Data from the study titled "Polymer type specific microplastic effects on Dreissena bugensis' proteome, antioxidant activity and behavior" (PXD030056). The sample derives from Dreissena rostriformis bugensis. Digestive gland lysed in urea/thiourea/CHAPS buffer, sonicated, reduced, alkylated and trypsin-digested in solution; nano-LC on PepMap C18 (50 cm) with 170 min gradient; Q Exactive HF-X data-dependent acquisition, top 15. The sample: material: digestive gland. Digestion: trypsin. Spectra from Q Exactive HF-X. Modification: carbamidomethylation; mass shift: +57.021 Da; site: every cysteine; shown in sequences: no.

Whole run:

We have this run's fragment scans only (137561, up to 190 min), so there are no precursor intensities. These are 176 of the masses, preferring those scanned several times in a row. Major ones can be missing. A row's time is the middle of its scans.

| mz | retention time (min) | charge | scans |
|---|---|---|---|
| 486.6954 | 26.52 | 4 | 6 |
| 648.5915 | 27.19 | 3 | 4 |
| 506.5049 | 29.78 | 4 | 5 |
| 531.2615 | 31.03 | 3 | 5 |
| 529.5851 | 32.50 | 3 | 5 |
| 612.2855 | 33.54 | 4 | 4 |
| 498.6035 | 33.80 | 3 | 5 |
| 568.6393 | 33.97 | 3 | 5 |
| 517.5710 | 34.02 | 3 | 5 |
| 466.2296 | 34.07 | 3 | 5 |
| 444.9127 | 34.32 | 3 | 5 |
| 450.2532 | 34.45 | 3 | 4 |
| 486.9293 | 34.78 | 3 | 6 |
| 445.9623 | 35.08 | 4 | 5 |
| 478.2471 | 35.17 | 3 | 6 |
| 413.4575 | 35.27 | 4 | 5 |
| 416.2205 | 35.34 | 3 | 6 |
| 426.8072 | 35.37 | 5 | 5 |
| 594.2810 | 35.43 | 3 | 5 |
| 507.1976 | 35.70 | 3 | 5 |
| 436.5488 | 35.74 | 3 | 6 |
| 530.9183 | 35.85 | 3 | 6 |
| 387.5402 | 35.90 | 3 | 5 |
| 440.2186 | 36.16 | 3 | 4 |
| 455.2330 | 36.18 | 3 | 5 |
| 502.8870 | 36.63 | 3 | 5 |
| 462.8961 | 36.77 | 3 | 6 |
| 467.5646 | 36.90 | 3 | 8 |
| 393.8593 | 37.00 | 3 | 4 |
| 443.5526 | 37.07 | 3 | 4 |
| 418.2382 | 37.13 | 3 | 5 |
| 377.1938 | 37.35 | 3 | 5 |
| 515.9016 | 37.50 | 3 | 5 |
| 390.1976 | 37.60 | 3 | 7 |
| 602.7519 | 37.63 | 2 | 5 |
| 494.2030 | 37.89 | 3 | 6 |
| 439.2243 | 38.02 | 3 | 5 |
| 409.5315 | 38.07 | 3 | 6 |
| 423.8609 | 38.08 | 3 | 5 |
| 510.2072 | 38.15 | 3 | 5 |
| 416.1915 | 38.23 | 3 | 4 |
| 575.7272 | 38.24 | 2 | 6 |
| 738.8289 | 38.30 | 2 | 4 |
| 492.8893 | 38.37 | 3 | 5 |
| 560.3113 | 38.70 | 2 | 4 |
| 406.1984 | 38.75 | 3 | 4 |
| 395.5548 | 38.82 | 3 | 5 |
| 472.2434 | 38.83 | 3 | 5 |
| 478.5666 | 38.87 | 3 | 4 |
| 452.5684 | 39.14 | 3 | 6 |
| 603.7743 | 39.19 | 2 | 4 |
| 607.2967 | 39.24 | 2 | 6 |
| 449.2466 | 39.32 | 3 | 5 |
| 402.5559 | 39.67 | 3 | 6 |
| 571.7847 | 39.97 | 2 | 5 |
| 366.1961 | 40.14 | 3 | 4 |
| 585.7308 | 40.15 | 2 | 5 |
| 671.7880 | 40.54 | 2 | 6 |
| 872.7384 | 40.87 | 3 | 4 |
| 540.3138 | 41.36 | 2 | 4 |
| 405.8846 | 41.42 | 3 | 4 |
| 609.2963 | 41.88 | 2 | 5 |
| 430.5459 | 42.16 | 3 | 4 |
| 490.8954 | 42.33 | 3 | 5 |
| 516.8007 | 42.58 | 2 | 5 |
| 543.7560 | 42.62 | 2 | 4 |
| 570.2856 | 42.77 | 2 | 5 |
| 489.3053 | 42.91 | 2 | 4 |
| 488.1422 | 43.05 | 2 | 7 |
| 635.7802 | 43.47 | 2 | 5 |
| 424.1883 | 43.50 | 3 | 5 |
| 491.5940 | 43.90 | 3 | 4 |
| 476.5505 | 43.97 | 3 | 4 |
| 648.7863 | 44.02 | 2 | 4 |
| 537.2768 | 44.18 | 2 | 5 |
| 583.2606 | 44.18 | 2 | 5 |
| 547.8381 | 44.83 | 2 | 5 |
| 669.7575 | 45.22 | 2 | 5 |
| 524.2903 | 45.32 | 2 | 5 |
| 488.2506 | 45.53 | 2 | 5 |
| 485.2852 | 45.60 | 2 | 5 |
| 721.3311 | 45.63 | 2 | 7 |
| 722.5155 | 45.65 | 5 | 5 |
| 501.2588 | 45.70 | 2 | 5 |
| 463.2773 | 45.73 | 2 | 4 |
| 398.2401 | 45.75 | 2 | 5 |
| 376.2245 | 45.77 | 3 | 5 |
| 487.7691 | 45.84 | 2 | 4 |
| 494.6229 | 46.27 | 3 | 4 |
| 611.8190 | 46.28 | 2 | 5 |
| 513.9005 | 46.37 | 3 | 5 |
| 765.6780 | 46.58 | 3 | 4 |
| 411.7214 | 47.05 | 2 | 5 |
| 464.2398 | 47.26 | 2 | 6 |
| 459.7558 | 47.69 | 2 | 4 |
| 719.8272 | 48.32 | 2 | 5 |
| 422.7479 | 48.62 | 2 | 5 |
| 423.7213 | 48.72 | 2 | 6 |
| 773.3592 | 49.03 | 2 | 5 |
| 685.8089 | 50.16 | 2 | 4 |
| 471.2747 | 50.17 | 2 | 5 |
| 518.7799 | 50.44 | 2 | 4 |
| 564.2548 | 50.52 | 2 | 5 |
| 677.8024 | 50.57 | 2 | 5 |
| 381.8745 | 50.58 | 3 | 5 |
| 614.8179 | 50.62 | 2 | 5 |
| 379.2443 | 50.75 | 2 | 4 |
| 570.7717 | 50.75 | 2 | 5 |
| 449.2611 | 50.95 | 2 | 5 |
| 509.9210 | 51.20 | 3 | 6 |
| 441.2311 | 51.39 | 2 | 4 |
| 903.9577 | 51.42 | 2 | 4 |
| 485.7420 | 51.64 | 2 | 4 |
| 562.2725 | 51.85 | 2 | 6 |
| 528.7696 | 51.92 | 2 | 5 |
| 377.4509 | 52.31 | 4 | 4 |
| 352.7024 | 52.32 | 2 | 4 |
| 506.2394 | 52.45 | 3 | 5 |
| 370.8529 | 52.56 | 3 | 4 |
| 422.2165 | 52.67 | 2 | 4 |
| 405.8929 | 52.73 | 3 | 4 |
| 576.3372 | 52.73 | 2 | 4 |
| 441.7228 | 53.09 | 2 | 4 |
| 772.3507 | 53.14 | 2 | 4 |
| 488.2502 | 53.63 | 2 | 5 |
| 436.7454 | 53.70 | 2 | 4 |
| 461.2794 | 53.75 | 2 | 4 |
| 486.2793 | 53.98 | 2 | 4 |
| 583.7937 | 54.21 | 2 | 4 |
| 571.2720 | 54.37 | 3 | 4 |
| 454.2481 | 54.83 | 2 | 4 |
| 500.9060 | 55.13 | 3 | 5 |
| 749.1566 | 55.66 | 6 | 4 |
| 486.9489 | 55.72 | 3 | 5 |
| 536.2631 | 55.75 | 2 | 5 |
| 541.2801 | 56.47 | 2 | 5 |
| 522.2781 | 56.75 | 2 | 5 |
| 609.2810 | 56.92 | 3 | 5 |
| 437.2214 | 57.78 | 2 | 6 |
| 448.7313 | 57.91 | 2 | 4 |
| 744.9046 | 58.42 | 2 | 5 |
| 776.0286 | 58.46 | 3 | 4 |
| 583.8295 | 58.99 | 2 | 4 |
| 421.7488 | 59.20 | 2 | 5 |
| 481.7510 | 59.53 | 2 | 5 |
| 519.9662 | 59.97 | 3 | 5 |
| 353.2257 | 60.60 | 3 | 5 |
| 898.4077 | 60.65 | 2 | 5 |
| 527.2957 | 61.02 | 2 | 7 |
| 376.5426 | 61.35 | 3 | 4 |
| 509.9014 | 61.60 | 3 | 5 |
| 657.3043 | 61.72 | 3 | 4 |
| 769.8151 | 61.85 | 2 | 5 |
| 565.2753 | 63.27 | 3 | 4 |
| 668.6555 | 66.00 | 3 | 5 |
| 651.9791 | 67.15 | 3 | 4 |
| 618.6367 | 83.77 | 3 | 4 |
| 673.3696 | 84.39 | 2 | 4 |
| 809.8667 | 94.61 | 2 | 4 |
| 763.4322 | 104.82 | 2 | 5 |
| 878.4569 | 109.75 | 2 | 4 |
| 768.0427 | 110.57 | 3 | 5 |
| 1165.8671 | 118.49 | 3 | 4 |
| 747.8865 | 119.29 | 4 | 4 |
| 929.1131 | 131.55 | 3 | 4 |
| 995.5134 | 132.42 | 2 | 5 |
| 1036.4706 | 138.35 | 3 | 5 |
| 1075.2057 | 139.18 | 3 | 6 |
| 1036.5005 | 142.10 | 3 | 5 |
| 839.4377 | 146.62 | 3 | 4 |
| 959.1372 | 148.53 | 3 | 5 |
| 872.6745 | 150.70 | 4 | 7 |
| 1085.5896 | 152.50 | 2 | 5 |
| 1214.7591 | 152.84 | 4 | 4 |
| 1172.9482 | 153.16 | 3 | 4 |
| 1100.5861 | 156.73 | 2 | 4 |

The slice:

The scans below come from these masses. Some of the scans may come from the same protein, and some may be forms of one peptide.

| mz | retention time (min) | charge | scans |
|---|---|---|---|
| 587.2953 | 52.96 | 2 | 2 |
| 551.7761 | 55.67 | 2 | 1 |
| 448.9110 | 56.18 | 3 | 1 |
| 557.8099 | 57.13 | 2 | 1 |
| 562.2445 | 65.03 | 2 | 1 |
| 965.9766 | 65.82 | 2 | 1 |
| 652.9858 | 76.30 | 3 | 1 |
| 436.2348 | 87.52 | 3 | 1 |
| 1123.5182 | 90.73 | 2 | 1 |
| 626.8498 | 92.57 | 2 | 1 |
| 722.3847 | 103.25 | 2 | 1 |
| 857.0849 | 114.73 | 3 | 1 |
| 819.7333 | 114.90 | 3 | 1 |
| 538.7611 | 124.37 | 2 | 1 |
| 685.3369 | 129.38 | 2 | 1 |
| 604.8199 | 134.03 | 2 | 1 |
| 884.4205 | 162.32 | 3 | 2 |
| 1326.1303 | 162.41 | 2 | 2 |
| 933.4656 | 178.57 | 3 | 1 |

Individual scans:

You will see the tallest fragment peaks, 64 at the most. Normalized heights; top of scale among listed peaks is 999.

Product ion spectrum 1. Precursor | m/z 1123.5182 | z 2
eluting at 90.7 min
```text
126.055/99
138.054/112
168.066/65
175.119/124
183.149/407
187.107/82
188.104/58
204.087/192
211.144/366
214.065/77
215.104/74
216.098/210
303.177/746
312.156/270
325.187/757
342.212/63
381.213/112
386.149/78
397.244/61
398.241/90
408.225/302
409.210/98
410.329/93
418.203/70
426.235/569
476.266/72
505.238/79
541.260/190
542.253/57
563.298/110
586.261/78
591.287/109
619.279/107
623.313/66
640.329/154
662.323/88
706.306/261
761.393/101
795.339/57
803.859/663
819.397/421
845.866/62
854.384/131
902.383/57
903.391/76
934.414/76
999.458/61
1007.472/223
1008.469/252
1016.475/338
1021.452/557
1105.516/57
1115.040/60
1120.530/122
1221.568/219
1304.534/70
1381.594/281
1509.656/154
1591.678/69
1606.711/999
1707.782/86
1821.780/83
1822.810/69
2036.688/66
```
Peptide call: N(deam)VPVNTPGACTVTDLSNSDQR (confidence 90%)
Labelled peaks: 303.177 -> y2 | 819.397 -> y7 | 1016.475 -> y19^2 | 312.156 -> b3 | 706.306 -> y6 | 1007.472 -> y19-18^2 | 175.119 -> y1 | 619.279 -> y5 | 187.107 -> a2 | 505.238 -> y4 | 386.149 -> int. PGAC | 934.414 -> y8 | 215.104 -> b2 | 418.203 -> y3

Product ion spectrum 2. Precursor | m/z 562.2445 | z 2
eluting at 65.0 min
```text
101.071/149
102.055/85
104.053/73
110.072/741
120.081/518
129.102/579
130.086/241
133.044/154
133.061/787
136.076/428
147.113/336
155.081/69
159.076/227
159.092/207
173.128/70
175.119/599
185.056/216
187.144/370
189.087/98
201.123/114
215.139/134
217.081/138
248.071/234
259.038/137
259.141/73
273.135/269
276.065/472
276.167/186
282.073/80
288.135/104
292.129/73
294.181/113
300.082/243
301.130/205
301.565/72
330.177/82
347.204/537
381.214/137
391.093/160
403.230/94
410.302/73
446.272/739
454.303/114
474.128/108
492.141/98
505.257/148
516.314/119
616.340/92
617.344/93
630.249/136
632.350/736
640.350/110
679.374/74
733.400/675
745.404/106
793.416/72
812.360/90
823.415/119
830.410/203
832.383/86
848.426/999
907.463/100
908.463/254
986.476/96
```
Peptide call: DCDTWVATR (confidence 99%)
Labelled peaks: 848.426 -> y7 | 446.272 -> y4 | 632.350 -> y5 | 733.400 -> y6 | 175.119 -> y1 | 347.204 -> y3 | 276.065 -> b2 | 248.071 -> a2 | 159.092 -> Imm-W | 830.410 -> y7-18 | 276.167 -> y2 | 391.093 -> b3 | 133.044 -> Imm-C(cam) | 217.081 -> int. DT | 474.128 -> b4-18 | 288.135 -> int. TW | 189.087 -> int. DT-28 | 492.141 -> b4 | 330.177 -> y3-17 | 259.141 -> y2-17

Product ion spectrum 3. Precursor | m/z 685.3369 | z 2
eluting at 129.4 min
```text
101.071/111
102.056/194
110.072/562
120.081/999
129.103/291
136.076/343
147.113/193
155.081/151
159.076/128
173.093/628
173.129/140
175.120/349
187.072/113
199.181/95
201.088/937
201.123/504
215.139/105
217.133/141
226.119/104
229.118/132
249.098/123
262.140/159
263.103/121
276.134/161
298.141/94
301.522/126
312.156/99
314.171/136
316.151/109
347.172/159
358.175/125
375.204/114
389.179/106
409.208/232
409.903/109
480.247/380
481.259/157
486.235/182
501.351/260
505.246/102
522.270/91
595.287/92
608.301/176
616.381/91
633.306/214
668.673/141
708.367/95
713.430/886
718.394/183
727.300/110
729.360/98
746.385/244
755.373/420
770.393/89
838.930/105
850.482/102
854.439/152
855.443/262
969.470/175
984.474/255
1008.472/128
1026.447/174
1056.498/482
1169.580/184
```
Peptide call: AELSDVFQAFDK (confidence 99%)
Labelled peaks: 120.081 -> Imm-F | 201.088 -> b2 | 173.093 -> a2 | 1056.498 -> y9 | 755.373 -> y6 | 480.247 -> y4 | 129.103 -> y1-18 | 409.208 -> y3 | 102.056 -> Imm-E | 147.113 -> y1 | 1169.580 -> y10 | 608.301 -> y5 | 969.470 -> y8 | 262.140 -> y2 | 347.172 -> int. FQA | 854.439 -> y7 | 314.171 -> b3 | 375.204 -> int. VFQ | 101.071 -> Imm-Q | 316.151 -> int. LSD | 298.141 -> int. LSD-18

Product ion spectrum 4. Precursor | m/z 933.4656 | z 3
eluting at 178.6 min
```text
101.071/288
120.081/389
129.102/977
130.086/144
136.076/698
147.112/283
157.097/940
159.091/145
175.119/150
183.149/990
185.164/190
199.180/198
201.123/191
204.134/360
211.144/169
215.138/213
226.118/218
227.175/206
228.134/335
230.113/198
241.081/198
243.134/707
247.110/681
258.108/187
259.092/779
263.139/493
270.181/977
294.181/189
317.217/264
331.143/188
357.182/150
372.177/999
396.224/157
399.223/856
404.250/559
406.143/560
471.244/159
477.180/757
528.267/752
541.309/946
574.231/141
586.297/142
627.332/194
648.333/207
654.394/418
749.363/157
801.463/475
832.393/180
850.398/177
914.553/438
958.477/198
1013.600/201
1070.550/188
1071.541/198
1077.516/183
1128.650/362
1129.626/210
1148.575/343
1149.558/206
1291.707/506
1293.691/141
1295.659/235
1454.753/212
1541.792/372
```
Peptide call: none found

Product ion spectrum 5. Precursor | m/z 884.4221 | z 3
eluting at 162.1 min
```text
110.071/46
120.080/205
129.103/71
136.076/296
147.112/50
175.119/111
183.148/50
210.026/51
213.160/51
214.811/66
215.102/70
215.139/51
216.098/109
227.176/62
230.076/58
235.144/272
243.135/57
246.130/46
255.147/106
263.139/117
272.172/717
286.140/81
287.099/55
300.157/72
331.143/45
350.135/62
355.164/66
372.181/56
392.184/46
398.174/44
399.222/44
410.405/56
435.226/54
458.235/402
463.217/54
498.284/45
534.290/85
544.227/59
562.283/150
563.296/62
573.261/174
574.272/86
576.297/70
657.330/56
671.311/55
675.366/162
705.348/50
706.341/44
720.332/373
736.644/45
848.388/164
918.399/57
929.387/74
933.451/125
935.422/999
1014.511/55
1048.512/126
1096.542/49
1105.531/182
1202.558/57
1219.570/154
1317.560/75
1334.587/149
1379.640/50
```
Peptide call: VYEGLIEEVDAVDNGISQFDGEPR (confidence 99%)
Labelled peaks: 935.422 -> y8 | 272.172 -> y2 | 458.235 -> y4 | 720.332 -> y6 | 136.076 -> Imm-Y | 235.144 -> a2 | 120.080 -> Imm-F | 1105.531 -> y10 | 573.261 -> y5 | 848.388 -> y7 | 675.366 -> b6 | 1219.570 -> y11 | 562.283 -> b5 | 1334.587 -> y12 | 1048.512 -> y9 | 933.451 -> b8 | 263.139 -> b2 | 175.119 -> y1 | 216.098 -> int. SQ | 255.147 -> y2-17 | 534.290 -> a5 | 286.140 -> int. VDA | 1317.560 -> y12-17 | 300.157 -> int. EGL | 215.102 -> int. VD | 350.135 -> int. YEG | 227.176 -> int. LI | 230.076 -> int. DN | 243.135 -> int. IE | 1202.558 -> y11-17 | 918.399 -> y8-17 | 1014.511 -> b9-18 | 287.099 -> int. DNG | 463.217 -> int. YEGL | 215.139 -> int. IE-28 | 392.184 -> b3

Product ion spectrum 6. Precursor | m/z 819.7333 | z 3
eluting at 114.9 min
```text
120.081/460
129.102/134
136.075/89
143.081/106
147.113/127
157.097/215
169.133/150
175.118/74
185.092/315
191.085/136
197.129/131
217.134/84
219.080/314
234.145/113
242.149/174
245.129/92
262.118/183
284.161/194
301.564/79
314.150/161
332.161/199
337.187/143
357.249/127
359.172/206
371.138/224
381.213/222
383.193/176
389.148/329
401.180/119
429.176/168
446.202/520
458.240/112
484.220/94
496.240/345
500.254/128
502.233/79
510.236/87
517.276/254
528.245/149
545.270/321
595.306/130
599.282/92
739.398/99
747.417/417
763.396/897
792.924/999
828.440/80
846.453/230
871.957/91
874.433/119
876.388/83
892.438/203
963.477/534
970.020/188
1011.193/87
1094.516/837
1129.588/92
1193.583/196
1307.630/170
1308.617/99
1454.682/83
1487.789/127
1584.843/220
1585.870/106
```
Peptide call: unknown

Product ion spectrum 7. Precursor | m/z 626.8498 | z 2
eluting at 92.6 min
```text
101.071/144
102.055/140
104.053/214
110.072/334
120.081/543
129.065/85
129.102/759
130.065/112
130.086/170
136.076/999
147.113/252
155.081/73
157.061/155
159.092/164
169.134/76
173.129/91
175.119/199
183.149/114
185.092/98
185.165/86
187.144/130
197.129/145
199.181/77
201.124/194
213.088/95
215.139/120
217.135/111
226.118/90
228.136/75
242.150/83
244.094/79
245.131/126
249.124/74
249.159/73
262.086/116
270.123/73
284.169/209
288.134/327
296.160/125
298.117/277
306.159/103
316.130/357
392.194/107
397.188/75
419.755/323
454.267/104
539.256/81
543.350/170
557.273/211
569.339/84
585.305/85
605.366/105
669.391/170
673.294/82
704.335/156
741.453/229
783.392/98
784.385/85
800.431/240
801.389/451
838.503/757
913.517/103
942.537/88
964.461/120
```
Peptide call: unidentified

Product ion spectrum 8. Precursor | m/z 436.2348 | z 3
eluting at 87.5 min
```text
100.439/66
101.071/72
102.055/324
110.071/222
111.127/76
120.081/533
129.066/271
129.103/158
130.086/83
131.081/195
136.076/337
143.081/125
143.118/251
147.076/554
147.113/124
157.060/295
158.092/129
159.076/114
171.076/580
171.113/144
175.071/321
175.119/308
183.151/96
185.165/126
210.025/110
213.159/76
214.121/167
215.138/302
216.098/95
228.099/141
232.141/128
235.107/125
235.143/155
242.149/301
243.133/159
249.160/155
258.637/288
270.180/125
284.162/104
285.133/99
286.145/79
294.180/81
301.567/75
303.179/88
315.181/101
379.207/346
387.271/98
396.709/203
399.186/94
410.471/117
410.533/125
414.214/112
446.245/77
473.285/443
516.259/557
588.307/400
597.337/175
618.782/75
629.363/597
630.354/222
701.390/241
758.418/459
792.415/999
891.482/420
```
Peptide call: SSAGLVYLHFGR (confidence 99%)
Labelled peaks: 792.415 -> y6 | 629.363 -> y5 | 516.259 -> y4 | 147.076 -> a2 | 120.081 -> Imm-F | 891.482 -> y7 | 379.207 -> y3 | 136.076 -> Imm-Y | 175.071 -> b2 | 175.119 -> y1 | 242.149 -> int. AGL | 157.060 -> b2-18 | 258.637 -> y4^2 | 129.066 -> int. AG | 143.118 -> int. GL-28 | 110.071 -> Imm-H | 396.709 -> y6^2 | 131.081 -> int. SA-28 | 171.113 -> int. GL | 228.099 -> b3-18 | 158.092 -> y1-17 | 232.141 -> y2 | 185.165 -> int. LV-28 | 270.180 -> int. GLV | 159.076 -> int. SA | 414.214 -> int. YLH | 315.181 -> y5^2 | 285.133 -> int. HF | 216.098 -> int. SAG | 446.245 -> y7^2 | 213.159 -> int. LV | 101.071 -> int. AG-28

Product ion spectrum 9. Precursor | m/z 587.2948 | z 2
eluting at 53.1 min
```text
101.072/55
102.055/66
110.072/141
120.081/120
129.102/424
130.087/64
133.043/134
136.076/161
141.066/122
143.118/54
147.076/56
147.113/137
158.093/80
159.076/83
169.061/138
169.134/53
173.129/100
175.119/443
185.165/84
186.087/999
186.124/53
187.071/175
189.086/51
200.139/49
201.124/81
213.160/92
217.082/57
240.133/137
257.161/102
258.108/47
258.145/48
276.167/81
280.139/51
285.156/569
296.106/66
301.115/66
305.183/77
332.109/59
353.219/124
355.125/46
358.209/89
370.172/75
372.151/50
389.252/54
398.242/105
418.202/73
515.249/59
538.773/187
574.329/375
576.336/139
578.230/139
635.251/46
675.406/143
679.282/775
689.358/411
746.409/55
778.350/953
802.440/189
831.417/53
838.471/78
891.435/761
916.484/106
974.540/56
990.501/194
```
Peptide call: ADANLDGQITR (confidence 99%)
Labelled peaks: 175.119 -> y1 | 689.358 -> y6 | 574.329 -> y5 | 802.440 -> y7 | 187.071 -> b2 | 169.061 -> b2-18 | 916.484 -> y8 | 159.076 -> a2 | 276.167 -> y2 | 158.093 -> y1-17 | 301.115 -> int. DAN | 101.072 -> Imm-Q | 389.252 -> y3 | 372.151 -> b4 | 258.108 -> b3 | 355.125 -> b4-17
Likely also present: SSCYVGTIGTK/2 at m/z 586.78, with 147.113 -> y1 | 305.183 -> y3 | 576.336 -> y6 | 675.406 -> y7 | 838.471 -> y8

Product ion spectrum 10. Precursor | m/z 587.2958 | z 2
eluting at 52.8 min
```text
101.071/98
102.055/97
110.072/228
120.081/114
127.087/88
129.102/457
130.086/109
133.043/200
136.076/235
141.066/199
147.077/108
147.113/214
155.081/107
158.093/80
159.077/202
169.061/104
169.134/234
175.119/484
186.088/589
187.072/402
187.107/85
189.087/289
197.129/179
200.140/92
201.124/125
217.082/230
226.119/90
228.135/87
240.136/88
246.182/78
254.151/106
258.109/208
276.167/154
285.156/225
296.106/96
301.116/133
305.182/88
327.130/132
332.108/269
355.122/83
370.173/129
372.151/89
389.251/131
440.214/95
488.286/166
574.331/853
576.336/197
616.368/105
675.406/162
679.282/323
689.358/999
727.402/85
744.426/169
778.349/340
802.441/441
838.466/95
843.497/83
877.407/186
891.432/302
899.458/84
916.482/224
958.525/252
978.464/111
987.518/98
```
The same precursor as scan 9 and at about the same time. The peaks in common include scan 9's b4, y1, y2, y3, y5, y6, y7 and y8.
Peptide call: ADANLDGQITR (confidence 99%)
Labelled peaks: 689.358 -> y6 | 574.331 -> y5 | 175.119 -> y1 | 802.441 -> y7 | 187.072 -> b2 | 916.482 -> y8 | 258.109 -> b3 | 159.077 -> a2 | 276.167 -> y2 | 301.116 -> int. DAN | 389.251 -> y3 | 169.061 -> b2-18 | 101.071 -> Imm-Q | 987.518 -> y9 | 372.151 -> b4 | 899.458 -> y8-17 | 355.122 -> b4-17 | 158.093 -> y1-17
Likely also present: SSCYVGTIGTK/2 at m/z 586.78, with 147.113 -> y1 | 305.182 -> y3 | 576.336 -> y6 | 675.406 -> y7 | 838.466 -> y8

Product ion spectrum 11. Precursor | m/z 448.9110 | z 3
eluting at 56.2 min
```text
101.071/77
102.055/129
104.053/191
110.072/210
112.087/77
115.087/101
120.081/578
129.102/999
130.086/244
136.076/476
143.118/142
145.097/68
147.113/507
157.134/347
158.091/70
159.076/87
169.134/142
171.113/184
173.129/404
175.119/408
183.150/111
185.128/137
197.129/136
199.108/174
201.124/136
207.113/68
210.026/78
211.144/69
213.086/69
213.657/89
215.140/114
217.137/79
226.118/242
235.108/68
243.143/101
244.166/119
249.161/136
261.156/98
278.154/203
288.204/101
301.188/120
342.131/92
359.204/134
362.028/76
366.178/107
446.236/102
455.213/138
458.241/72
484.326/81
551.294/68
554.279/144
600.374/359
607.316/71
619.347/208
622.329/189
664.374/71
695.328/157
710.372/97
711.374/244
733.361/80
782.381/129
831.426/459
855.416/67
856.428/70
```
Peptide call: LGTNKPDELVMK (confidence 95%)
Labelled peaks: 129.102 -> y1-18 | 147.113 -> y1 | 831.426 -> y7 | 130.086 -> y1-17 | 619.347 -> y5 | 278.154 -> y2 | 104.053 -> Imm-M | 171.113 -> b2 | 554.279 -> int. PDELV | 143.118 -> a2 | 455.213 -> int. PDEL | 102.055 -> Imm-E | 244.166 -> a3 | 342.131 -> int. PDE | 607.316 -> y11-18^2 | 855.416 -> b8

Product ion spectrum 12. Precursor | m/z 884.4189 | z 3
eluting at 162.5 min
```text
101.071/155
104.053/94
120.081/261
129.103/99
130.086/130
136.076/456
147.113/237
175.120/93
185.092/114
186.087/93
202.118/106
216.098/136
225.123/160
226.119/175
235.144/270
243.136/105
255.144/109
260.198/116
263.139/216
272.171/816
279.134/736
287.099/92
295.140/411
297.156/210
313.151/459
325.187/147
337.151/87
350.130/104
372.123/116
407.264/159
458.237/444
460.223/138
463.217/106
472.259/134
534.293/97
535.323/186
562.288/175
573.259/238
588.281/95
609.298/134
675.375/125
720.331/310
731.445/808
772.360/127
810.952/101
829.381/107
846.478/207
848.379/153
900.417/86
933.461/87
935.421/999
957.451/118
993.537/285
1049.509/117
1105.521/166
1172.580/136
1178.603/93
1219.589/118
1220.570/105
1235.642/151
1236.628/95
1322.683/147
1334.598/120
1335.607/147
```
Same precursor as scan 5 and at about the same time. Shared peaks include that scan's y4, y5, y6, y7, y8, y10, y11 and y12.
Peptide call: VYEGLIEEVDAVDNGISQFDGEPR (confidence 99%)
Labelled peaks: 935.421 -> y8 | 272.171 -> y2 | 136.076 -> Imm-Y | 458.237 -> y4 | 720.331 -> y6 | 235.144 -> a2 | 120.081 -> Imm-F | 573.259 -> y5 | 263.139 -> b2 | 562.288 -> b5 | 1105.521 -> y10 | 101.071 -> Imm-Q | 848.379 -> y7 | 1335.607 -> y12 iso1 | 675.375 -> b6 | 1334.598 -> y12 | 1219.589 -> y11 | 255.144 -> y2-17 | 463.217 -> int. YEGL | 534.293 -> a5 | 175.120 -> y1 | 287.099 -> int. DNG | 933.461 -> b8

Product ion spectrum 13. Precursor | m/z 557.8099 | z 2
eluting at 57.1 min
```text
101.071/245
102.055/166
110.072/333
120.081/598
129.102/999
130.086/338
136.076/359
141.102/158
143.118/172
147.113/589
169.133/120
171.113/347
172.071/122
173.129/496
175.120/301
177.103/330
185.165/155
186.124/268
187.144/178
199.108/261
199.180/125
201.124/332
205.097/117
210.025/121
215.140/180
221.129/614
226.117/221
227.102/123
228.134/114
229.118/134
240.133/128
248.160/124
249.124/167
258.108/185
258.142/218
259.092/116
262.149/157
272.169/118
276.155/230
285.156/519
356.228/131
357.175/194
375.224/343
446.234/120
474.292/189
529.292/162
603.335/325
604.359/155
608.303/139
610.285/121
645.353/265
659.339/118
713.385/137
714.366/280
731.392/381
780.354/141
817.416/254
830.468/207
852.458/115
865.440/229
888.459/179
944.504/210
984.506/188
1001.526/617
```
Peptide call: IGNVQEVVEK (confidence 99%)
Labelled peaks: 129.102 -> y1-18 | 1001.526 -> y9 | 147.113 -> y1 | 285.156 -> b3 | 731.392 -> y6 | 171.113 -> b2 | 375.224 -> y3 | 130.086 -> y1-17 | 603.335 -> y5 | 714.366 -> y6-17 | 101.071 -> Imm-Q | 276.155 -> y2 | 258.142 -> y2-18 | 944.504 -> y8 | 830.468 -> y7 | 357.175 -> int. VQE | 474.292 -> y4 | 984.506 -> y9-17 | 143.118 -> a2 | 102.055 -> Imm-E | 713.385 -> y6-18

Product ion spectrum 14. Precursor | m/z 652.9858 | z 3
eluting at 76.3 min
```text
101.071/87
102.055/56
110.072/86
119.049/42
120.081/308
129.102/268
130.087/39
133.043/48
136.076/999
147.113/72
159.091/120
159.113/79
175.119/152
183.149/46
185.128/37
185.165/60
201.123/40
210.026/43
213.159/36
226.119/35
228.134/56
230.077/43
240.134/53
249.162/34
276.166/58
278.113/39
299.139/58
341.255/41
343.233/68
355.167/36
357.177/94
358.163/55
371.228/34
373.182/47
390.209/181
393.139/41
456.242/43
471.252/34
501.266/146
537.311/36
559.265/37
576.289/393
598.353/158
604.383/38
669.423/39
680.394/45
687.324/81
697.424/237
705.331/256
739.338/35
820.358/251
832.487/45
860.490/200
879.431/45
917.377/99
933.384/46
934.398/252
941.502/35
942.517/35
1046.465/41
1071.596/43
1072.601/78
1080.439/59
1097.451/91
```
Peptide call: KIVQEVYYNDEWNTR (confidence 99%)
Labelled peaks: 136.076 -> Imm-Y | 576.289 -> y4 | 705.331 -> y5 | 934.398 -> y7 | 820.358 -> y6 | 697.424 -> b6 | 860.490 -> b7 | 390.209 -> y3 | 598.353 -> b5 | 175.119 -> y1 | 159.091 -> Imm-W | 917.377 -> y7-17 | 357.177 -> int. VQE | 101.071 -> Imm-Q | 687.324 -> y5-18 | 185.165 -> int. IV-28 | 1080.439 -> y8-17 | 276.166 -> y2 | 102.055 -> Imm-E | 228.134 -> int. VQ | 373.182 -> y3-17 | 680.394 -> b6-17 | 832.487 -> a7 | 230.077 -> int. ND | 456.242 -> int. VQEV | 341.255 -> b3 | 393.139 -> int. YND | 278.113 -> int. YN | 559.265 -> y4-17 | 213.159 -> int. IV

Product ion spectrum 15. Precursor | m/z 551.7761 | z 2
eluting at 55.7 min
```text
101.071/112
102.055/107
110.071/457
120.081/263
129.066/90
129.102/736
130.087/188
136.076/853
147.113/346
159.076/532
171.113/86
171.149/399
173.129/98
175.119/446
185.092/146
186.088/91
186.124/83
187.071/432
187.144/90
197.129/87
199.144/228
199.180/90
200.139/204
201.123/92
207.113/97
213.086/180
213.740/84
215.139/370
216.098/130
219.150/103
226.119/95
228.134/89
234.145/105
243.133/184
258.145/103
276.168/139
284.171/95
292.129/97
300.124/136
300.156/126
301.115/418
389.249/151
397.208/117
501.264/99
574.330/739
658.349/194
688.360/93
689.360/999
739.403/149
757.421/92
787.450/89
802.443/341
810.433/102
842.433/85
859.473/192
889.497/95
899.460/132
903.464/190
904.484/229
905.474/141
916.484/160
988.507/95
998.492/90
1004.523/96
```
Compared with scan 9, the neutral mass is about 71.04 Da lighter. Shared peaks include that scan's y1, y2, y3, y5, y6, y7 and y8. Moved by the same mass: that scan's b3 to 187.071 (b2 here), b4 to 301.115 (b3 here).
Peptide call: DANLDGQITR (confidence 99%)
Labelled peaks: 689.360 -> y6 | 574.330 -> y5 | 159.076 -> a2 | 175.119 -> y1 | 187.071 -> b2 | 301.115 -> b3 | 802.443 -> y7 | 916.484 -> y8 | 389.249 -> y3 | 276.168 -> y2 | 899.460 -> y8-17 | 101.071 -> Imm-Q

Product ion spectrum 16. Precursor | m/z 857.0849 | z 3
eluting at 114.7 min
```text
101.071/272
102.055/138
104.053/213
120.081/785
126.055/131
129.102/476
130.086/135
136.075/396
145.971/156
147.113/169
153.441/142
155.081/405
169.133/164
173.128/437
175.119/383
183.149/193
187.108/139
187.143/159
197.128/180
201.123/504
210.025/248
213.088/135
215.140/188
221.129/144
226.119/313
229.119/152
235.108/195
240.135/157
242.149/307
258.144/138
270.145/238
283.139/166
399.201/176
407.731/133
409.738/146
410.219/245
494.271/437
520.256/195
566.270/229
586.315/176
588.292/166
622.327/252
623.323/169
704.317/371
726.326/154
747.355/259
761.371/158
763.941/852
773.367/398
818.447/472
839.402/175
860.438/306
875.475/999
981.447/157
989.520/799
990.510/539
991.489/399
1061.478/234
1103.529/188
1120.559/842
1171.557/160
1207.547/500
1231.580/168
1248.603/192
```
Peptide call: ISSSEKDIMSEIQMNGPVQATFR selected as M+1 (confidence 99%)
Labelled peaks: 875.475 -> y8 | 1120.559 -> y10 | 989.520 -> y9 | 120.081 -> Imm-F | 201.123 -> b2 | 1207.547 -> b11 | 818.447 -> y7 | 173.128 -> a2 | 494.271 -> y4 | 155.081 -> int. GP | 991.489 -> b9 | 175.119 -> y1 | 242.149 -> int. IQ | 860.438 -> b8 | 101.071 -> Imm-Q | 747.355 -> b7 | 622.327 -> y5 | 270.145 -> b3-18 | 1061.478 -> b10-17 | 104.053 -> Imm-M | 1248.603 -> y11 | 1103.529 -> y10-17 | 197.128 -> int. PV | 1231.580 -> y11-17 | 169.133 -> int. PV-28 | 240.135 -> int. EK-18 | 229.119 -> int. DI | 102.055 -> Imm-E | 258.144 -> int. EK

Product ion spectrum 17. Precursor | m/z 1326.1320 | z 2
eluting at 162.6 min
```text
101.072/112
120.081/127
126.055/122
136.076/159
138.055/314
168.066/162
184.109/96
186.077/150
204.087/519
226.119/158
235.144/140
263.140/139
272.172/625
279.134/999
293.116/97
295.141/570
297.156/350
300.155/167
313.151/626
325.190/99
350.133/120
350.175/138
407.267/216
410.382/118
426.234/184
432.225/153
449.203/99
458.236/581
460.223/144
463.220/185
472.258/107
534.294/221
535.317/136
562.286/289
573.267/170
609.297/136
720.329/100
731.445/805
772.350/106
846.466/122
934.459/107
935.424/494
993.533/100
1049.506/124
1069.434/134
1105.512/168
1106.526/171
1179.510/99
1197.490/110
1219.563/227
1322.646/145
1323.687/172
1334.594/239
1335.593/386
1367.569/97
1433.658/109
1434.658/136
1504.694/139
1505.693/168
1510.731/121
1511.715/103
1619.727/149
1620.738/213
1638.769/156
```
Same neutral mass as scan 5, in a different charge state and at about the same time. Shared peaks include scan 5's y2, y4, y5, y6, y8, y10, y11 and y12.
Peptide call: VYEGLIEEVDAVDNGISQFDGEPR (confidence 99%)
Labelled peaks: 272.172 -> y2 | 458.236 -> y4 | 935.424 -> y8 | 1335.593 -> y12 iso1 | 562.286 -> b5 | 1334.594 -> y12 | 1219.563 -> y11 | 534.294 -> a5 | 1620.738 -> y15 iso1 | 463.220 -> int. YEGL | 573.267 -> y5 | 1505.693 -> y14 iso1 | 1105.512 -> y10 | 300.155 -> int. EGL | 136.076 -> Imm-Y | 1619.727 -> y15 | 235.144 -> a2 | 1504.694 -> y14 | 263.140 -> b2 | 1434.658 -> y13 iso1 | 120.081 -> Imm-F | 350.133 -> int. YEG | 101.072 -> Imm-Q | 1433.658 -> y13 | 720.329 -> y6 | 449.203 -> b4

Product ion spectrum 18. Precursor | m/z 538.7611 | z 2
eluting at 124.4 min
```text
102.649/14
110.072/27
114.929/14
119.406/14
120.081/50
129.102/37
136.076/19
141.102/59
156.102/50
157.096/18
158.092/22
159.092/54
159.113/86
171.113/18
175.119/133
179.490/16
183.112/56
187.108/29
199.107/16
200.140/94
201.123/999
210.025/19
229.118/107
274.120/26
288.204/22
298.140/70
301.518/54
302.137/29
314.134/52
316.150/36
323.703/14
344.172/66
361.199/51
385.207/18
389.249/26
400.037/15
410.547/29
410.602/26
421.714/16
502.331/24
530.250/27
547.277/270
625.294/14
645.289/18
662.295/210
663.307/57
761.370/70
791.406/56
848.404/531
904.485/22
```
Peptide call: DISVDWWR (confidence 95%)
Labelled peaks: 201.123 -> a2 | 848.404 -> y6 | 547.277 -> y3 | 175.119 -> y1 | 229.118 -> b2 | 159.113 -> int. SV-28 | 761.370 -> y5 | 298.140 -> b3-18 | 344.172 -> y2-17 | 159.092 -> Imm-W | 361.199 -> y2 | 316.150 -> b3 | 187.108 -> int. SV | 302.137 -> int. SVD | 530.250 -> b5 | 158.092 -> y1-17

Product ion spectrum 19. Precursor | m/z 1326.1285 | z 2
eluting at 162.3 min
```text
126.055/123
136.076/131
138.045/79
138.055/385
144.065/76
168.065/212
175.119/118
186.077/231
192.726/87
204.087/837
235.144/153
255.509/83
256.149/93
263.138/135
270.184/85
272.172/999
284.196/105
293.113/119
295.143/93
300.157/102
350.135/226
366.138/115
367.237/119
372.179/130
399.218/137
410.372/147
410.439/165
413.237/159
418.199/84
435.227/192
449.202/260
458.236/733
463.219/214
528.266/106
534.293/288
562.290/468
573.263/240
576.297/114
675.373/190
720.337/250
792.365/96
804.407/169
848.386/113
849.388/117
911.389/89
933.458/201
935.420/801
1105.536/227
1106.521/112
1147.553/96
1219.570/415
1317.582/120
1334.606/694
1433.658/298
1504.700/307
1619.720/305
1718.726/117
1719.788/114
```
The same neutral mass as scan 5, in a different charge state and at about the same time. The peaks in common include that scan's y4, y5, y6, y7, y8, y10, y11 and y12.
Peptide call: VYEGLIEEVDAVDNGISQFDGEPR (confidence 99%)
Labelled peaks: 272.172 -> y2 | 935.420 -> y8 | 458.236 -> y4 | 1334.606 -> y12 | 562.290 -> b5 | 1219.570 -> y11 | 1504.700 -> y14 | 1619.720 -> y15 | 1433.658 -> y13 | 534.293 -> a5 | 449.202 -> b4 | 720.337 -> y6 | 573.263 -> y5 | 1105.536 -> y10 | 350.135 -> int. YEG | 463.219 -> int. YEGL | 933.458 -> b8 | 675.373 -> b6 | 804.407 -> b7 | 413.237 -> int. EGLI | 235.144 -> a2 | 263.138 -> b2 | 136.076 -> Imm-Y | 372.179 -> int. IEE | 1317.582 -> y12-17 | 293.113 -> int. YE | 175.119 -> y1 | 849.388 -> y7 iso1 | 848.386 -> y7 | 284.196 -> int. GLI | 300.157 -> int. EGL | 1147.553 -> b10

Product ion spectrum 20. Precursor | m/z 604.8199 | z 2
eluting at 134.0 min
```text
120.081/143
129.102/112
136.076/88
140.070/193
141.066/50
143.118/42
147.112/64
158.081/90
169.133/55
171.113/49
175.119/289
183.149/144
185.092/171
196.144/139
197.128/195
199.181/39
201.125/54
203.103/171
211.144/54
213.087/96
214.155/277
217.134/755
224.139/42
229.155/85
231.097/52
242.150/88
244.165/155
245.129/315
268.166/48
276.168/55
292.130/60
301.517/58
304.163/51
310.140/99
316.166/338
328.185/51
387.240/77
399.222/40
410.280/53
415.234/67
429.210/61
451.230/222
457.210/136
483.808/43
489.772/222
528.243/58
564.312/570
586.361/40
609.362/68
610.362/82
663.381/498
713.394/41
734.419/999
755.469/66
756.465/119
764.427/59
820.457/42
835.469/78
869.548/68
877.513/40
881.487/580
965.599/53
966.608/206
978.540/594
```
Peptide call: ETPFAVLFER (confidence 99%)
Labelled peaks: 734.419 -> y6 | 217.134 -> int. PF-28 | 978.540 -> y8 | 881.487 -> y7 | 564.312 -> y4 | 663.381 -> y5 | 316.166 -> int. PFA | 245.129 -> int. PF | 175.119 -> y1 | 489.772 -> y8^2 | 451.230 -> y3 | 203.103 -> a2 | 120.081 -> Imm-F | 457.210 -> b4-18 | 310.140 -> b3-18 | 213.087 -> b2-18 | 415.234 -> int. PFAV | 528.243 -> b5-18 | 231.097 -> b2 | 304.163 -> y2 | 171.113 -> int. AV | 143.118 -> int. AV-28

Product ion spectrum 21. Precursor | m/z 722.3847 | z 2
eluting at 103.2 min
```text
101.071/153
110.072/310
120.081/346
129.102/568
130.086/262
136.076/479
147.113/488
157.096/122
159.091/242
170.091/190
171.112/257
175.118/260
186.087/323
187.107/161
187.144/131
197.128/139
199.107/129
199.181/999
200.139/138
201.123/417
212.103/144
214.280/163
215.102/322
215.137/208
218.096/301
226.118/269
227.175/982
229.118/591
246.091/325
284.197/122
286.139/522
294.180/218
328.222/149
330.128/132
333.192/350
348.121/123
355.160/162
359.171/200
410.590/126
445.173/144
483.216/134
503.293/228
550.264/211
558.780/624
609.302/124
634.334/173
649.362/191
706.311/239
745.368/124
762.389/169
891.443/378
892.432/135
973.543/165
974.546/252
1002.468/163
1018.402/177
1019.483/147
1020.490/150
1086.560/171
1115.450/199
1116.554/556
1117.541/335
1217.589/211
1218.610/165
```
Peptide call: ILTPQEQMGLWK (confidence 99%)
Labelled peaks: 199.181 -> a2 | 227.175 -> b2 | 558.780 -> y9^2 | 129.102 -> y1-18 | 1116.554 -> y9 | 147.113 -> y1 | 891.443 -> y7 | 333.192 -> y2 | 130.086 -> y1-17 | 159.091 -> Imm-W | 503.293 -> y4 | 1217.589 -> y10 | 550.264 -> y9-17^2 | 634.334 -> y5 | 762.389 -> y6 | 1002.468 -> y8-17 | 355.160 -> int. PQE | 101.071 -> Imm-Q | 1020.490 -> y8 iso1 | 328.222 -> b3 | 1019.483 -> y8 | 483.216 -> int. PQEQ | 745.368 -> y6-17 | 609.302 -> y10^2

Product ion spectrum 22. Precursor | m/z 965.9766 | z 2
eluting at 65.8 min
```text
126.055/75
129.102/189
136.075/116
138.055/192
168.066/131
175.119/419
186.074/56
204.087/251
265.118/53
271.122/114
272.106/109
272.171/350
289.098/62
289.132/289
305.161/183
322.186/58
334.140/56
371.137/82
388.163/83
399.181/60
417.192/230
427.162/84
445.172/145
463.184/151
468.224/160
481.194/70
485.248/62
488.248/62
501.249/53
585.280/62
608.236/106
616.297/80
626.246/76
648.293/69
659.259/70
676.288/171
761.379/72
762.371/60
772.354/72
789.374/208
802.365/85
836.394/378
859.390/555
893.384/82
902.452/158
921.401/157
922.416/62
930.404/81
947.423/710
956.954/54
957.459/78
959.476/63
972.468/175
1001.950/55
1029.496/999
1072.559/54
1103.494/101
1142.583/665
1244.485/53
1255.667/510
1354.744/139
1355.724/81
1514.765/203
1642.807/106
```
Peptide call: not identified

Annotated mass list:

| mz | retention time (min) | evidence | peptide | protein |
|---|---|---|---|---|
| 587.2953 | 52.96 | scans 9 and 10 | ADANLDGQITR | EF-hand domain-containing protein (A0A9D4FFS4) |
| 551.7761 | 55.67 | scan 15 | DANLDGQITR | EF-hand domain-containing protein (A0A9D4FFS4) |
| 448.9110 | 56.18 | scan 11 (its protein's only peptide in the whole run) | LGTNKPDELVMK | Peptidase C1A papain C-terminal domain-containing protein (A0A9D4BIN0) (rests on one peptide) |
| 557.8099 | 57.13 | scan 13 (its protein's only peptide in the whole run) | IGNVQEVVEK | Cytochrome b5 heme-binding domain-containing protein (A0A9D4GZC1) (rests on one peptide) |
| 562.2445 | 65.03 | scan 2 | DCDTWVATR | Uncharacterized protein (A0A9D4DD54) |
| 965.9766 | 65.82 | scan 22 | no label | - |
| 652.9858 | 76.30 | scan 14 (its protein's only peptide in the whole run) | KIVQEVYYNDEWNTR | Protein sleepless (A0A9D4RG63) (rests on one peptide) |
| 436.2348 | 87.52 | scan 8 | SSAGLVYLHFGR | Uncharacterized protein (A0A9D4MHB6) |
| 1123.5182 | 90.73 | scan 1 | N(deam)VPVNTPGACTVTDLSNSDQR | Uncharacterized protein (A0A9D4DD54) |
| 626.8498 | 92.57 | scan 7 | no label | - |
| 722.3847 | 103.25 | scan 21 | ILTPQEQMGLWK | Uncharacterized protein (A0A9D4H357) |
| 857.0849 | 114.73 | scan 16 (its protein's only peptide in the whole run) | ISSSEKDIMSEIQMNGPVQATFR selected as M+1 | Peptidase C1A papain C-terminal domain-containing protein (A0A9D4BIN0) (rests on one peptide) |
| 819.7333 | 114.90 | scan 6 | no label | - |
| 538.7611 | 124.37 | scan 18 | DISVDWWR | Uncharacterized protein (A0A9D4DD54) |
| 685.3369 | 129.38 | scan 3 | AELSDVFQAFDK | EF-hand domain-containing protein (A0A9D4FFS4) |
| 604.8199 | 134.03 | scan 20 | ETPFAVLFER | EF-hand domain-containing protein (A0A9D4FFS4) |
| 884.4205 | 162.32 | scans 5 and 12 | VYEGLIEEVDAVDNGISQFDGEPR | Uncharacterized protein (A0A9D4MHB6) |
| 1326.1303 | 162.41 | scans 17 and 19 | VYEGLIEEVDAVDNGISQFDGEPR | Uncharacterized protein (A0A9D4MHB6) |
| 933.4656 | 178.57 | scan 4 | no label | - |

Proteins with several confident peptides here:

- Scans 1, 2 and 18: 3 peptides of Uncharacterized protein (DPMN_181161, A0A9D4DD54, Dreissena polymorpha). These scans cover residues 23-43, 83-90 and 307-315 of its 561 residues.
- Scans 3, 9, 10, 15 and 20: 4 peptides of EF-hand domain-containing protein (DPMN_150466, A0A9D4FFS4, Dreissena polymorpha). These scans cover residues 37-59 and 135-144 of its 250 residues.
- Scans 5, 8, 12, 17 and 19: 2 peptides of Uncharacterized protein (DPMN_000786, A0A9D4MHB6, Dreissena polymorpha). These scans cover residues 15-26 and 49-72 of its 74 residues.
- Scans 11 and 16: 2 peptides of Peptidase C1A papain C-terminal domain-containing protein (DPMN_082264, A0A9D4BIN0, Dreissena polymorpha). These scans cover residues 79-90 and 236-258 of its 396 residues.